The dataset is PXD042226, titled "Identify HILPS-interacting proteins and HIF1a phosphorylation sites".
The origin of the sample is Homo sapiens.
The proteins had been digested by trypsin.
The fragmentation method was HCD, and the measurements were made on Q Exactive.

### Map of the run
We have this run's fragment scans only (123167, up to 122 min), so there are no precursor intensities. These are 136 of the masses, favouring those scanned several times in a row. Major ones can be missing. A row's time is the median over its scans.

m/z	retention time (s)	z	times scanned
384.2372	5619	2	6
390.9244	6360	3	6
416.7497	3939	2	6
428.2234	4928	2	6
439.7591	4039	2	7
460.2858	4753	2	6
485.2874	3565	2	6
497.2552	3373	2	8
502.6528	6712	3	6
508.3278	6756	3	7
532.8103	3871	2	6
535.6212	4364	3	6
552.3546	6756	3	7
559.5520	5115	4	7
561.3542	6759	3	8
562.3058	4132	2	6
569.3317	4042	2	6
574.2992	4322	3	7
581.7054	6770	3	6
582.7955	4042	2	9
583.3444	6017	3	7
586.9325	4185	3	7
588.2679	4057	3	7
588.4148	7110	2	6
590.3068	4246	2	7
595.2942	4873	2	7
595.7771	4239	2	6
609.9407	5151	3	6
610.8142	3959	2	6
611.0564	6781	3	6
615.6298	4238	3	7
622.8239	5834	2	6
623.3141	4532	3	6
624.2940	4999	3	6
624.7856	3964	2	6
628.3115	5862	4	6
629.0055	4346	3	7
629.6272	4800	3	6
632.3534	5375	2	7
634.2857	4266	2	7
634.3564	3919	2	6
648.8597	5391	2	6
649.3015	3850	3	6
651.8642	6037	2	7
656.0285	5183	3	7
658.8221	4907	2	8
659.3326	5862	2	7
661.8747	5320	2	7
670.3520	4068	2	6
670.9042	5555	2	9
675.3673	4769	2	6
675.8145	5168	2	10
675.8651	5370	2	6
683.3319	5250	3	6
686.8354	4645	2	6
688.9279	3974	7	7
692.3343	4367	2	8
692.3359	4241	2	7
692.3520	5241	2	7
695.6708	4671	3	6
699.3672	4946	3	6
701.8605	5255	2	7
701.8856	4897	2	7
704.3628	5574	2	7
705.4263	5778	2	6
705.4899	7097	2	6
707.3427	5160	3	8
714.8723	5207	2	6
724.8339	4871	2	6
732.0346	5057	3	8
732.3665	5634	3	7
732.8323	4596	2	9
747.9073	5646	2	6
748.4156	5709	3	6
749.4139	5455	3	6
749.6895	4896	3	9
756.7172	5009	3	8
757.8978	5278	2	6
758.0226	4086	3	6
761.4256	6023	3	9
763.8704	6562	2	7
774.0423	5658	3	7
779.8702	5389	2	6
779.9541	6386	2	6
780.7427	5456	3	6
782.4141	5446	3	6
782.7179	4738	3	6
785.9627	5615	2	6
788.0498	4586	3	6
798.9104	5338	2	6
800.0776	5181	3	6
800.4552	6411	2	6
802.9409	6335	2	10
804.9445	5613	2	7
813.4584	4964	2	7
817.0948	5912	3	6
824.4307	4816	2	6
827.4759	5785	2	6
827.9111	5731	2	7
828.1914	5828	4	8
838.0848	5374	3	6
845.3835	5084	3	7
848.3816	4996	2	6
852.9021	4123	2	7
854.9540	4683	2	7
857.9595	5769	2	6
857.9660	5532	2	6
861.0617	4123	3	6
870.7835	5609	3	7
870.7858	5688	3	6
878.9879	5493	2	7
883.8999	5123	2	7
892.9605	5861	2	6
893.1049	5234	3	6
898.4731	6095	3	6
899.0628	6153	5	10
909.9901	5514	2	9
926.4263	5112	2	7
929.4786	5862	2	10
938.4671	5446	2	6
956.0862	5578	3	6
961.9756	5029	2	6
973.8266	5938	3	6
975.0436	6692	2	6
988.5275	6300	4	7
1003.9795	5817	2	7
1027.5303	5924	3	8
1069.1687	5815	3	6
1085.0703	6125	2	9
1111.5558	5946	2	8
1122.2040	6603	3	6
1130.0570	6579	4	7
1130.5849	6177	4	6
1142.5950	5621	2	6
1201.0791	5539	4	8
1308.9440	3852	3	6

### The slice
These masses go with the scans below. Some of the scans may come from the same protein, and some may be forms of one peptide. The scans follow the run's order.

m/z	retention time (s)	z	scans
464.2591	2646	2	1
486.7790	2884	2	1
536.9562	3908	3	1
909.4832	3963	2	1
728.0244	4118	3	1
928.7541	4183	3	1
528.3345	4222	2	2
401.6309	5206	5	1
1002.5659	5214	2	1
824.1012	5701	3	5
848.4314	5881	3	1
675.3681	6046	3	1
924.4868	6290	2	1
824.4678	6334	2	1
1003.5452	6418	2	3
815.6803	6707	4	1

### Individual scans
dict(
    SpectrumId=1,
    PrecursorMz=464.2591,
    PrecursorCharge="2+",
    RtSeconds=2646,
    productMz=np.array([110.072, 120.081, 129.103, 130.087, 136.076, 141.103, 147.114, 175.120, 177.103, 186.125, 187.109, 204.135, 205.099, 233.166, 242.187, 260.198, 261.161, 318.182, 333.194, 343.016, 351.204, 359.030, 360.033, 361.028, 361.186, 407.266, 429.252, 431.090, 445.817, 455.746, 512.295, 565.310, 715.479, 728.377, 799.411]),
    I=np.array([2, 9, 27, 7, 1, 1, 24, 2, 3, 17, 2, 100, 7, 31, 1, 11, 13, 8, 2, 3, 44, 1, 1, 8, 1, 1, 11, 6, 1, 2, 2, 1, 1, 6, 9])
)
Interpretation: KAYNYIR - probable
From: General transcription factor 3C polypeptide 3 (GTF3C3, Q9Y5Q9)
Matched peaks:
mz,ion
175.12,y1
565.31,y4
728.38,y5
799.41,y6
455.75,p-NH3++
136.08,immonium Y

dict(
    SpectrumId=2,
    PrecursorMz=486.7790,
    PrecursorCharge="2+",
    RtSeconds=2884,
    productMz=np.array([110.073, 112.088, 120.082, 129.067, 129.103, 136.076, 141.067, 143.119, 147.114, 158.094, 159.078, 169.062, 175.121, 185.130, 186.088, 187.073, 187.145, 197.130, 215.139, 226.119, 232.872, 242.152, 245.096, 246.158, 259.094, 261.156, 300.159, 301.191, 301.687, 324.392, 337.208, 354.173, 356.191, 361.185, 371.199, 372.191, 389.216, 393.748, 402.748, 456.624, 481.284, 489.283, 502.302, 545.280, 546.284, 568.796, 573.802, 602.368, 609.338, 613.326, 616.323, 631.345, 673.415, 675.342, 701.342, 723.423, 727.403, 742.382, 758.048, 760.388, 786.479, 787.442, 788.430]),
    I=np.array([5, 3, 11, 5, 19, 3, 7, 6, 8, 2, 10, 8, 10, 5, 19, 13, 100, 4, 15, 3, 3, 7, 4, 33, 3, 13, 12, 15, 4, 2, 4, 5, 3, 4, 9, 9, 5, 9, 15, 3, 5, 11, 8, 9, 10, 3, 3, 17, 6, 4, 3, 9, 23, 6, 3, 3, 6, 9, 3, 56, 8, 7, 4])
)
Interpretation: GELALKDAR - secure
From: Keratin, type II cytoskeletal 5 (KRT5, P13647) (or a close relative), a common contaminant
Matched peaks:
mz,ion
175.12,y1
246.16,y2
361.19,y3
489.28,y4
602.37,y5
301.69,y5++
673.42,y6
337.21,y6++
786.48,y7
393.75,y7++
187.07,b2
300.16,b3
371.20,b4
727.40,b7
158.09,y1-NH3
169.06,b2-H2O
159.08,a2
112.09,immonium R-NH3

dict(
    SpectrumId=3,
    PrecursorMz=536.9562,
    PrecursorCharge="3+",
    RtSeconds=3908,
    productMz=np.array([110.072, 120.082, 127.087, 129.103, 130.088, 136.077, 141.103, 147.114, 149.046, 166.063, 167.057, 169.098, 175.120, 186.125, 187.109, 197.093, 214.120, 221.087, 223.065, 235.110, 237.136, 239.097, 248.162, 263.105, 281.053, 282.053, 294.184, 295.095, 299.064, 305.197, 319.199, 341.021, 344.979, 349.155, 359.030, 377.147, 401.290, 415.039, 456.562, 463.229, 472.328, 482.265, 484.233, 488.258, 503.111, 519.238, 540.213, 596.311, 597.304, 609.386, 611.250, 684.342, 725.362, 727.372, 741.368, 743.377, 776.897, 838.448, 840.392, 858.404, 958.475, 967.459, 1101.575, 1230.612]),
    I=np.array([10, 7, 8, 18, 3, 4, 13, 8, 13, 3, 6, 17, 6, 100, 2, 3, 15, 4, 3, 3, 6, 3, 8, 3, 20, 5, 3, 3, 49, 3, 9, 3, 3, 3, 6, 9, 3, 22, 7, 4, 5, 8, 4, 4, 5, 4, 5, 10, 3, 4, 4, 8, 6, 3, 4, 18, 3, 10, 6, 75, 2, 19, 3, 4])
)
Interpretation: KIHEEFSEHALLR - probable
From: Exosome complex exonuclease RRP44 (DIS3, Q9Y2L1)
Matched peaks:
mz,ion
175.12,y1
401.29,y3
472.33,y4
609.39,y5
305.20,y5++
1101.58,y9
1230.61,y10
684.34,y11++
456.56,y11+++
110.07,immonium H
120.08,immonium F
Likely co-fragmented peptide: NVDFNYATK (2+), giving y1 147.11, b2 214.12, y2 248.16, y3 319.20, y4 482.27, y5 596.31, y6 743.38, y7 858.40

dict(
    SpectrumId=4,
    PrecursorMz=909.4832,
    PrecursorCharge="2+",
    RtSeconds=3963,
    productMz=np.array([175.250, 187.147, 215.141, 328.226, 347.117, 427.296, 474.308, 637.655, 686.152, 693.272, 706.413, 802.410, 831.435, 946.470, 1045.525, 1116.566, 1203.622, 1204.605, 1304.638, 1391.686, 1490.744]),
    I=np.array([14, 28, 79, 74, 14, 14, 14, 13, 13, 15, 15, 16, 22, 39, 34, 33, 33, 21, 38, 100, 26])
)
Interpretation: TLLVSTSAVDNNEAQKK - secure
From: RNA-binding protein 26 (RBM26, Q5T8P6)
Matched peaks:
mz,ion
474.31,y4
831.44,y7
946.47,y8
1045.53,y9
1116.57,y10
1203.62,y11
1304.64,y12
1391.69,y13
1490.74,y14
802.41,y15++
215.14,b2
328.23,b3
427.30,b4
187.15,a2

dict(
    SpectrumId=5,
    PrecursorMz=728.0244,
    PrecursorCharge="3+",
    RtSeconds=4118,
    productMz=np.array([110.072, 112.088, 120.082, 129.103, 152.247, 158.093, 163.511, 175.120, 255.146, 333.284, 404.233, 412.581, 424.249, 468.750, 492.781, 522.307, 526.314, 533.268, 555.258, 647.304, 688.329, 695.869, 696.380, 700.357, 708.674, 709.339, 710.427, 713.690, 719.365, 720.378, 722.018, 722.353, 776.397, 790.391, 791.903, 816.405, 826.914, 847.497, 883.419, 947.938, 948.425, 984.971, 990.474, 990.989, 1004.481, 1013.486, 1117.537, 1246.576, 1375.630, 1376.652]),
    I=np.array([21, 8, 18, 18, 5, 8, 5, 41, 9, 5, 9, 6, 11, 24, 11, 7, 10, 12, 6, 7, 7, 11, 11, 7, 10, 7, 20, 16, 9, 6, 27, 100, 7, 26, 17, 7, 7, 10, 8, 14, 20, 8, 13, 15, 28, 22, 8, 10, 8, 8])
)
Interpretation: RGPGYTSAPTEEERESFLR - secure
From: a variant or close relative of Fragile X messenger ribonucleoprotein 1 (FMR1, Q06787)
Matched peaks:
mz,ion
175.12,y1
522.31,y4
404.23,y6++
468.75,y7++
533.27,y8++
984.97,y17++
1013.49,y18++
790.39,b8
1117.54,b11
1246.58,b12
1375.63,b13
947.94,b17++
1004.48,b18++
158.09,y1-NH3
688.33,y11-NH3++
722.02,p-H2O+++
722.35,p-NH3+++
112.09,immonium R-NH3
120.08,immonium F

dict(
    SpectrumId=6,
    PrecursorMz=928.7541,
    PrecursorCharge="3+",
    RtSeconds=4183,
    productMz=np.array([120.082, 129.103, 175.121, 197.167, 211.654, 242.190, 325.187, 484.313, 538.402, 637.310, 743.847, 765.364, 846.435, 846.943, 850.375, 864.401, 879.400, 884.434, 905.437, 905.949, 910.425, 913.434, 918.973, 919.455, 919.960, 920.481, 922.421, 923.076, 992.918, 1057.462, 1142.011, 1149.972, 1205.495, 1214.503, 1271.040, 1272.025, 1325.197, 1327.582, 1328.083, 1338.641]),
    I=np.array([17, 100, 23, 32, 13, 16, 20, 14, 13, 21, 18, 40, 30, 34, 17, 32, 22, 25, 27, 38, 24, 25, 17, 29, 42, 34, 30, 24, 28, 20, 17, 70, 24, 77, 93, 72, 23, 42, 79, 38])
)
Interpretation: no peptide assigned

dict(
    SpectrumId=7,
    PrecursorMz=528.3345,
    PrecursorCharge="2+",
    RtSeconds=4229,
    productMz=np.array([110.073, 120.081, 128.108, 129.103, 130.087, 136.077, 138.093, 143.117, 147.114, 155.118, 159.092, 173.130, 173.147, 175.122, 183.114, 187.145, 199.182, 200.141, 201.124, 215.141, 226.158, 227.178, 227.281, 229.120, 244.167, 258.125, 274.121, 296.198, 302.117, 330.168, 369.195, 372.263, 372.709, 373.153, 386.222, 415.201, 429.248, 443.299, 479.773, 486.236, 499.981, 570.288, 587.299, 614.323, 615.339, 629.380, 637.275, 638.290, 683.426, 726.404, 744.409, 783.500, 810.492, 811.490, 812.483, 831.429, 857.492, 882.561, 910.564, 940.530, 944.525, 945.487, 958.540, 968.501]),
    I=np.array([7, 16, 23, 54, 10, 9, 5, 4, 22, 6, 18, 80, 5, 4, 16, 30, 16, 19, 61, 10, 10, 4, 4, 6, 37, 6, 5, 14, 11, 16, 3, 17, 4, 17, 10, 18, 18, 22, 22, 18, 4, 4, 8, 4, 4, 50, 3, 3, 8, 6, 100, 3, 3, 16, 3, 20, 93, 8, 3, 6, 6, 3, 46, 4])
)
Interpretation: KATKSPAKPK - probable
From: Histone H1.5 (H1-5, P16401)
Matched peaks:
mz,ion
147.11,y1
244.17,y2
372.26,y3
443.30,y4
200.14,b2
129.10,y1-H2O
130.09,y1-NH3
226.16,y2-H2O
183.11,b2-NH3

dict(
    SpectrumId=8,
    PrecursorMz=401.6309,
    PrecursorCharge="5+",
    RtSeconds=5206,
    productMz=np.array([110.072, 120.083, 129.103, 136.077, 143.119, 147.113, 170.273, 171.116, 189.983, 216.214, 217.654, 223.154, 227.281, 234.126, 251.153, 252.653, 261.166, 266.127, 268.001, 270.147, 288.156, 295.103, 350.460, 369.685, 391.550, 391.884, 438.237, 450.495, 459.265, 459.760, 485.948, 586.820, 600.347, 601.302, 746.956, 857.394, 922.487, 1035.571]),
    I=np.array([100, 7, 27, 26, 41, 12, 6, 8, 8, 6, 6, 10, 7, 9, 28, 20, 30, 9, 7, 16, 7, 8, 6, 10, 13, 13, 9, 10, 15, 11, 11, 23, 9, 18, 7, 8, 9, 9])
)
Interpretation: GLHQLGLIHLAIHYYQK - secure
From: General transcription factor 3C polypeptide 3 (GTF3C3, Q9Y5Q9)
Matched peaks:
mz,ion
147.11,y1
438.24,y3
601.30,y4
369.69,y5++
922.49,y7
1035.57,y8
586.82,y9++
391.55,y9+++
485.95,y12+++
171.12,b2
129.10,y1-H2O
143.12,a2
251.15,int(LH)
266.13,int(HQ)
110.07,immonium H
136.08,immonium Y
391.88,y9+++ 13C

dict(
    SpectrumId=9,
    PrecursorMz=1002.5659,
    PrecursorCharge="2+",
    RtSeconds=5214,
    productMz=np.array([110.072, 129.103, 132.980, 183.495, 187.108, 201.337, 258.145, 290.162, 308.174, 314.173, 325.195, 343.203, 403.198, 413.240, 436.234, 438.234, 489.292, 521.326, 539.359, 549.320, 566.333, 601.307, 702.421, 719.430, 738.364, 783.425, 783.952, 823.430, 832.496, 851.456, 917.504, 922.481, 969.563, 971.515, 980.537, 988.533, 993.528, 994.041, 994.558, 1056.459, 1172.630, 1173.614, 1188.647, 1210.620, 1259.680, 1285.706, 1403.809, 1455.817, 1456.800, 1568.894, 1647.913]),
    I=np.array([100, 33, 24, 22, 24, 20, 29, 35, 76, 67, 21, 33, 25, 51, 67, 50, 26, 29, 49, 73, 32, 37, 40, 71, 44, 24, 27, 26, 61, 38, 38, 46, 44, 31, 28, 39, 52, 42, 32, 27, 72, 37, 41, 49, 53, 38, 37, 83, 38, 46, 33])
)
Same neutral mass as scan 8, in a different charge state and at about the same time. Recurring here: that scan's y3, y4 and y7.
Interpretation: GLHQLGLIHLAIHYYQK - secure
From: General transcription factor 3C polypeptide 3 (GTF3C3, Q9Y5Q9)
Matched peaks:
mz,ion
438.23,y3
601.31,y4
738.36,y5
851.46,y6
922.48,y7
1172.63,y9
1285.71,y10
1455.82,y12
1568.89,y13
917.50,y15++
308.17,b3
436.23,b4
549.32,b5
719.43,b7
832.50,b8
969.56,b9
1403.81,b13
702.42,b13++
783.95,b14++
129.10,y1-H2O
258.15,y2-NH3
290.16,b3-H2O
994.04,p-NH3++
110.07,immonium H

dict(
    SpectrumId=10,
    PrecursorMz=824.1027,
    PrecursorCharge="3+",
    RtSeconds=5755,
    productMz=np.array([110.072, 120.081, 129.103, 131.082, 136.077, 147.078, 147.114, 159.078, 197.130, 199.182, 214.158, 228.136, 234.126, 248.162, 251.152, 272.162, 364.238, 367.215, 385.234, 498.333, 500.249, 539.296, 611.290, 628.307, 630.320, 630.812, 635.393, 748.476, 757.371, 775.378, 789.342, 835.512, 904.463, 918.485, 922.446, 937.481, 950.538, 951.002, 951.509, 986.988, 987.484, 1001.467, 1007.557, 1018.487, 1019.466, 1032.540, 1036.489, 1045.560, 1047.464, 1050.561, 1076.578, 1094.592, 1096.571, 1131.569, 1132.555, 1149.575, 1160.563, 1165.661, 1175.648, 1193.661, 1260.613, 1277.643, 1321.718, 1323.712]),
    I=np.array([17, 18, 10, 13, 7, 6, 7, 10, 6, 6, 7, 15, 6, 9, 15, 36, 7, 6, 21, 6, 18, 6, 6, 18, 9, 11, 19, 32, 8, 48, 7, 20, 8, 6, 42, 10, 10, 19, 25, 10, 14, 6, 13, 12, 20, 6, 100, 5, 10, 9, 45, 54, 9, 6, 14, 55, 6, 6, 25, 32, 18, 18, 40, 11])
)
Interpretation: SAIILHLSN(+0.98)GSVQINFFQDHTK - secure
From: Serine/threonine-protein kinase PLK1 (PLK1, P53350)
Matched peaks:
mz,ion
147.11,y1
248.16,y2
500.25,y4
628.31,y5
775.38,y6
922.45,y7
1036.49,y8
1149.58,y9
1277.64,y10
986.99,y17++
159.08,b2
272.16,b3
498.33,b5
635.39,b6
748.48,b7
835.51,b8
950.54,b9
1007.56,b10
1094.59,b11
1193.66,b12
1321.72,b13
129.10,y1-H2O
367.22,y3-H2O
757.37,y6-H2O
1018.49,y8-H2O
1019.47,y8-NH3
1131.57,y9-H2O
1132.56,y9-NH3
1260.61,y10-NH3
630.32,y10-H2O++
630.81,y10-NH3++
1076.58,b11-H2O
1175.65,b12-H2O
131.08,a2
1165.66,a12
228.14,int(VQ)
251.15,int(LH)
364.24,int(ILH)
110.07,immonium H
120.08,immonium F
987.48,y17++ 13C

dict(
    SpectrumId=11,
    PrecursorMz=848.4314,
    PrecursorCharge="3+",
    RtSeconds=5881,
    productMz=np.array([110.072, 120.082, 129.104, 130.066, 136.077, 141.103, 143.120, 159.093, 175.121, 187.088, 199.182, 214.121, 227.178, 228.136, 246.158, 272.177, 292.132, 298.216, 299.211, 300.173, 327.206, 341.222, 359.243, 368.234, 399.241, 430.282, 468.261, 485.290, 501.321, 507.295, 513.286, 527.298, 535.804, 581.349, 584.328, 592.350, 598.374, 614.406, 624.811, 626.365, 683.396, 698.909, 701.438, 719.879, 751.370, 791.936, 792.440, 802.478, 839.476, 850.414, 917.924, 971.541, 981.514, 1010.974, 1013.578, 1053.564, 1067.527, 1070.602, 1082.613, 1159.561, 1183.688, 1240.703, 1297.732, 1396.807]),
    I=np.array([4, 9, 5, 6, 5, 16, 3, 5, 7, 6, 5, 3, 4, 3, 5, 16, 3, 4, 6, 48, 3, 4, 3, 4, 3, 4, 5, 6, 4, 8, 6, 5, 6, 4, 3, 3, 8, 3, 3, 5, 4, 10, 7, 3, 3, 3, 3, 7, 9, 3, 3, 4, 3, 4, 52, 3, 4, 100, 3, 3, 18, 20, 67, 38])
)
Interpretation: not identified

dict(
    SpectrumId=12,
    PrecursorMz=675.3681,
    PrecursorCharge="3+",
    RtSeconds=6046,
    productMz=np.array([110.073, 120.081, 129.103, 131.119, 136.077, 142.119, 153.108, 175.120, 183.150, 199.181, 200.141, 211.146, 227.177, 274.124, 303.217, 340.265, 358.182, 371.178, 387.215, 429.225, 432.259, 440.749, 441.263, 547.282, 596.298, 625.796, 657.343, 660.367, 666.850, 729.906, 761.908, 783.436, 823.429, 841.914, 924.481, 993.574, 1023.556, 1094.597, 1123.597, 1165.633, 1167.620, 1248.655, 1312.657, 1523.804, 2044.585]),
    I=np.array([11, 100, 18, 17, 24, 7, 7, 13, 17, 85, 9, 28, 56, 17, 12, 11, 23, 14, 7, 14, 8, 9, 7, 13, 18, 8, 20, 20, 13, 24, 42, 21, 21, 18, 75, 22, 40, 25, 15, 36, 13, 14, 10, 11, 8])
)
Interpretation: LILC(+57.02)PLM(+15.99)AAVTYIDEKR isolated at M+2 - secure
From: Serine/threonine-protein kinase PLK1 (PLK1, P53350)
Matched peaks:
mz,ion
175.12,y1
303.22,y2
432.26,y3
547.28,y4
660.37,y5
823.43,y6
924.48,y7
1023.56,y8
1094.60,y9
1165.63,y10
1312.66,y11
761.91,y13++
841.91,y14++
227.18,b2
340.27,b3
729.91,y13-CH4SO++
199.18,a2
183.15,int(PL-CO)
211.15,int(PL)
274.12,int(LC(+57.02))
358.18,int(PLM(+15.99))
371.18,int(LC(+57.02)P)
136.08,immonium Y

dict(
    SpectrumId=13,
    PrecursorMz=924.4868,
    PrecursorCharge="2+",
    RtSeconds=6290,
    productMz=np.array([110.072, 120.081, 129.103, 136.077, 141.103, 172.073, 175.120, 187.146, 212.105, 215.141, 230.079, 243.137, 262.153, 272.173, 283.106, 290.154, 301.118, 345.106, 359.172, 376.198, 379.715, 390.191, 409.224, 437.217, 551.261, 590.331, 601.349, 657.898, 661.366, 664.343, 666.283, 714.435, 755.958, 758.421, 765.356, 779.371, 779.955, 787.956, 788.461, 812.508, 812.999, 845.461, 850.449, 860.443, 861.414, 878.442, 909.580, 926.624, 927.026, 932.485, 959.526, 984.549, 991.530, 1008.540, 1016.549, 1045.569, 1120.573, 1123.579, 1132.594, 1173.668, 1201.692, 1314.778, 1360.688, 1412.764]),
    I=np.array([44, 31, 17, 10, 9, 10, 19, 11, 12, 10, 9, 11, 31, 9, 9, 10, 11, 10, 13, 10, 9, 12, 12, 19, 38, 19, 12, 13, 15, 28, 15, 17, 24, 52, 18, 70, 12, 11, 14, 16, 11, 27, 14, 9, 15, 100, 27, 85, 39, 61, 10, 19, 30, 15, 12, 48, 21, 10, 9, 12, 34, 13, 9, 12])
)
Interpretation: LTTQRQEIE(+57.02)STNKSR - outside chance or LTTQRQEIESTNK(+57.02)SR - outside chance
From: Intersectin-1 (ITSN1, Q15811), if the peptide is right
Matched peaks (best match):
mz,ion
175.12,y1
262.15,y2
878.44,y7
991.53,y8
1120.57,y9
215.14,b2
861.41,y7-NH3
187.15,a2

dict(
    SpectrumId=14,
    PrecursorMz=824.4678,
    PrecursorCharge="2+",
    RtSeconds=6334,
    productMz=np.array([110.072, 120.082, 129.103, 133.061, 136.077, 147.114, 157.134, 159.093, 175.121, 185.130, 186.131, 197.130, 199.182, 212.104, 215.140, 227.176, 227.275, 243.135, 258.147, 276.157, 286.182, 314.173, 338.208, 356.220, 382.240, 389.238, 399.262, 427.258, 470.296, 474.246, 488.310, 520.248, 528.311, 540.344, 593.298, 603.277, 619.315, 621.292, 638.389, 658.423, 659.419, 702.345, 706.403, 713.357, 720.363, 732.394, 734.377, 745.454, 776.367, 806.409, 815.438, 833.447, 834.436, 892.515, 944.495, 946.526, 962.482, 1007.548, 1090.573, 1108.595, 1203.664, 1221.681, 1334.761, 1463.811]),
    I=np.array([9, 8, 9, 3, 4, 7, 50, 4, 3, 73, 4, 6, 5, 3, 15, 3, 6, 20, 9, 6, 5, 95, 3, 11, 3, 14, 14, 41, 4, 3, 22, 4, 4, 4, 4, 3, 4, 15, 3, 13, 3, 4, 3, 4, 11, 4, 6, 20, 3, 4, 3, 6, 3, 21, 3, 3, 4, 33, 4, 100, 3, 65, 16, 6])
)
Interpretation: ALEIITDFSGIVLEK - secure
From: General transcription factor 3C polypeptide 3 (GTF3C3, Q9Y5Q9)
Matched peaks:
mz,ion
147.11,y1
276.16,y2
389.24,y3
488.31,y4
658.42,y6
745.45,y7
892.52,y8
1007.55,y9
1108.60,y10
1221.68,y11
1334.76,y12
1463.81,y13
185.13,b2
314.17,b3
427.26,b4
540.34,b5
129.10,y1-H2O
258.15,y2-H2O
470.30,y4-H2O
1203.66,y11-H2O
157.13,a2
399.26,a4
197.13,int(IT-H2O)
199.18,int(II-CO)
215.14,int(IT)
227.18,int(II)
243.14,int(LE)
338.21,int(LEI-H2O)
356.22,int(LEI)
120.08,immonium F
186.13,b2 13C

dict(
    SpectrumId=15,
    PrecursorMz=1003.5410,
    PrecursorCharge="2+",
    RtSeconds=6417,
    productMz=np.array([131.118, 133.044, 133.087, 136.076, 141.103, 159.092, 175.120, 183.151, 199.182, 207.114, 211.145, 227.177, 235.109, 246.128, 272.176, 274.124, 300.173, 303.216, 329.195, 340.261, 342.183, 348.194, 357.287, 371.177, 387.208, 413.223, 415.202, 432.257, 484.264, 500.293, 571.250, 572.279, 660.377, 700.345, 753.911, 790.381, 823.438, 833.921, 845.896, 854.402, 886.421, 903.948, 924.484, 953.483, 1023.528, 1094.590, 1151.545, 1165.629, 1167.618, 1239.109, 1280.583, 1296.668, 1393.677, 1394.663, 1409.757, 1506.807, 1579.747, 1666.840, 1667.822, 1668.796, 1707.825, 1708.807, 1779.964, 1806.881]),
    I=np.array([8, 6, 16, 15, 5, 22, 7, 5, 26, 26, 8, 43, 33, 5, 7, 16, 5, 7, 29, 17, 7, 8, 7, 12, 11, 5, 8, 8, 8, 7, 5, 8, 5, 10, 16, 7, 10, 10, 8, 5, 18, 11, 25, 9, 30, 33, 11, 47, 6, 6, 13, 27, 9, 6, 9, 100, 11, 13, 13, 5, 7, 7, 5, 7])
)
Interpretation: LILC(+57.02)PLMAAVTYIDEKR - probable
From: Serine/threonine-protein kinase PLK1 (PLK1, P53350)
Matched peaks:
mz,ion
175.12,y1
303.22,y2
432.26,y3
660.38,y5
823.44,y6
924.48,y7
1094.59,y9
1165.63,y10
1296.67,y11
1409.76,y12
1506.81,y13
753.91,y13++
1666.84,y14
833.92,y14++
227.18,b2
340.26,b3
500.29,b4
199.18,a2
183.15,int(PL-CO)
211.15,int(PL)
246.13,int(LC(+57.02)-CO)
274.12,int(LC(+57.02))
371.18,int(LC(+57.02)P)
387.21,int(ILC(+57.02))
413.22,int(PLMA)
484.26,int(ILC(+57.02)P)
133.04,immonium C(cam)
136.08,immonium Y
Likely co-fragmented peptide: AYLWDNNQVVVQWLEQHWQAGDGPR (3+), giving b2 235.11, y3 329.20, b3 348.19, y6 572.28, y7 700.35, y8 886.42, y10 1151.55, y11 1280.58, y12 1393.68, y13 1579.75, y15 1806.88

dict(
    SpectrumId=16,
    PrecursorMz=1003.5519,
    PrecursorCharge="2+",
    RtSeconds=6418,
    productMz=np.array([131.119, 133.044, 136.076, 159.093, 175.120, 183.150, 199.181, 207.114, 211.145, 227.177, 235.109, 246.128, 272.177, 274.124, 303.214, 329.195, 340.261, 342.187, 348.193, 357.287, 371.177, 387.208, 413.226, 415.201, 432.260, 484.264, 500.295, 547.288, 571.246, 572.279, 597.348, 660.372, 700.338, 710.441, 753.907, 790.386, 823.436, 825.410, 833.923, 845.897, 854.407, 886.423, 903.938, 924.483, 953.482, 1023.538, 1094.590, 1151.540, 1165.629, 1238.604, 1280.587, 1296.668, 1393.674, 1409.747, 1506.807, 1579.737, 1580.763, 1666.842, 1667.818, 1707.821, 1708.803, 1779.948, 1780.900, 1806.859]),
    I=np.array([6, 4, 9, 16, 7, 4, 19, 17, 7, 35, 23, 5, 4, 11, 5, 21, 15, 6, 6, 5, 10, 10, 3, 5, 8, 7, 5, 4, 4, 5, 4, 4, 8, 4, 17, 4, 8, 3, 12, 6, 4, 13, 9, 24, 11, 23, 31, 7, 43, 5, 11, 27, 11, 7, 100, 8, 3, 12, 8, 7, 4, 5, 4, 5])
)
The same precursor as scan 15 and at about the same time. Shared peaks include scan 15's y9, y10, y11, y12, y13, y13++, y14 and y14++.
Interpretation: LILC(+57.02)PLMAAVTYIDEKR - secure
From: Serine/threonine-protein kinase PLK1 (PLK1, P53350)
Matched peaks:
mz,ion
175.12,y1
303.21,y2
432.26,y3
547.29,y4
660.37,y5
823.44,y6
924.48,y7
1094.59,y9
1165.63,y10
1296.67,y11
1409.75,y12
1506.81,y13
753.91,y13++
1666.84,y14
833.92,y14++
227.18,b2
340.26,b3
500.30,b4
597.35,b5
825.41,y14-NH3++
199.18,a2
183.15,int(PL-CO)
211.15,int(PL)
246.13,int(LC(+57.02)-CO)
274.12,int(LC(+57.02))
342.19,int(PLM)
371.18,int(LC(+57.02)P)
387.21,int(ILC(+57.02))
413.23,int(PLMA)
484.26,int(ILC(+57.02)P)
133.04,immonium C(cam)
136.08,immonium Y
Likely co-fragmented peptide: AYLWDNNQVVVQWLEQHWQAGDGPR (3+), giving b2 235.11, y3 329.20, b3 348.19, y6 572.28, y7 700.34, y8 886.42, y10 1151.54, y11 1280.59, y12 1393.67

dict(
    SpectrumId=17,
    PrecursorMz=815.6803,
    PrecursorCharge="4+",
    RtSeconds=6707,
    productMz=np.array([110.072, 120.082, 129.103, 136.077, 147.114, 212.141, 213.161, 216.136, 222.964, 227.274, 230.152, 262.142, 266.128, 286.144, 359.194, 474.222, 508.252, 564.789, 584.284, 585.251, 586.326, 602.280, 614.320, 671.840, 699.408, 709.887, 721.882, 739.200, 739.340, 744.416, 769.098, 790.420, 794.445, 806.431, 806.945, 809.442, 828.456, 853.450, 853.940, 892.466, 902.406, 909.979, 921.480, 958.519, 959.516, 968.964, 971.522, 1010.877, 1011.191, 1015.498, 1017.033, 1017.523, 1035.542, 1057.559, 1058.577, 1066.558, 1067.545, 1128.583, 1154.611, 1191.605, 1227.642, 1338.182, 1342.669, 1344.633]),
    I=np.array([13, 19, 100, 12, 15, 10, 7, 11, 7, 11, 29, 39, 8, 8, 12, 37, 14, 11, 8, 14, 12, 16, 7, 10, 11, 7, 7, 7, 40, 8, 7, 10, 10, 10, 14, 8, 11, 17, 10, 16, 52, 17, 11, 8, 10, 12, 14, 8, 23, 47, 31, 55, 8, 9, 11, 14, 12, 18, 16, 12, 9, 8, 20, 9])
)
Interpretation: TKENILEEFSKVTEGLVDVILYHQPDDK - secure
From: Heterogeneous nuclear ribonucleoprotein R (HNRNPR, O43390)
Matched peaks:
mz,ion
147.11,y1
262.14,y2
474.22,y4
602.28,y5
739.34,y6
902.41,y7
1015.50,y8
508.25,y8++
1128.58,y9
564.79,y9++
1227.64,y10
614.32,y10++
1342.67,y11
671.84,y11++
806.43,y14++
921.48,y16++
790.42,y27++++
230.15,b2
359.19,b3
586.33,b5
699.41,b6
828.46,b7
1191.61,b10
709.89,b12++
853.45,b15++
909.98,b16++
959.52,b17++
1017.03,b18++
1066.56,b19++
129.10,y1-H2O
585.25,y5-NH3
212.14,b2-H2O
1057.56,b19-H2O++
213.16,int(LV)
216.14,int(SK)
266.13,int(HQ)
110.07,immonium H
120.08,immonium F
136.08,immonium Y

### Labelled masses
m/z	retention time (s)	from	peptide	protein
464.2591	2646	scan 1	KAYNYIR	GTF3C3
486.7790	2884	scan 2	GELALKDAR	KRT5 (or a close relative), a contaminant
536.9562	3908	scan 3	KIHEEFSEHALLR	DIS3
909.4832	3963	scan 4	TLLVSTSAVDNNEAQKK	RBM26
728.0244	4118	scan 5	RGPGYTSAPTEEERESFLR	a variant or close relative of FMR1
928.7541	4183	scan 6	not assigned	-
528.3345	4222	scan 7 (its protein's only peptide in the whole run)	KATKSPAKPK	H1-5 (rests on one peptide)
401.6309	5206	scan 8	GLHQLGLIHLAIHYYQK	GTF3C3
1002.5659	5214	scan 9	GLHQLGLIHLAIHYYQK	GTF3C3
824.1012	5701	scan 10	SAIILHLSN(+0.98)GSVQINFFQDHTK	PLK1
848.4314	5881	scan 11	not assigned	-
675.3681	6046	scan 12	LILC(+57.02)PLM(+15.99)AAVTYIDEKR isolated at M+2	PLK1
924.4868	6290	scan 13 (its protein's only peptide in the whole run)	LTTQRQEIE(+57.02)STNKSR (only a guess)	ITSN1, if the peptide is right (rests on one peptide)
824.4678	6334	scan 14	ALEIITDFSGIVLEK	GTF3C3
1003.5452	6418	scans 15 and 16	LILC(+57.02)PLMAAVTYIDEKR	PLK1
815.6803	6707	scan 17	TKENILEEFSKVTEGLVDVILYHQPDDK	HNRNPR

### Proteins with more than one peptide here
- Scans 1, 8, 9 and 14: 3 peptides of General transcription factor 3C polypeptide 3 (GTF3C3, Q9Y5Q9). These scans cover residues 345-359, 684-690 and 820-836 of its 886 residues.
- Scans 10, 12, 15 and 16: 2 peptides of Serine/threonine-protein kinase PLK1 (PLK1, P53350). These scans cover residues 519-557 of its 603 residues.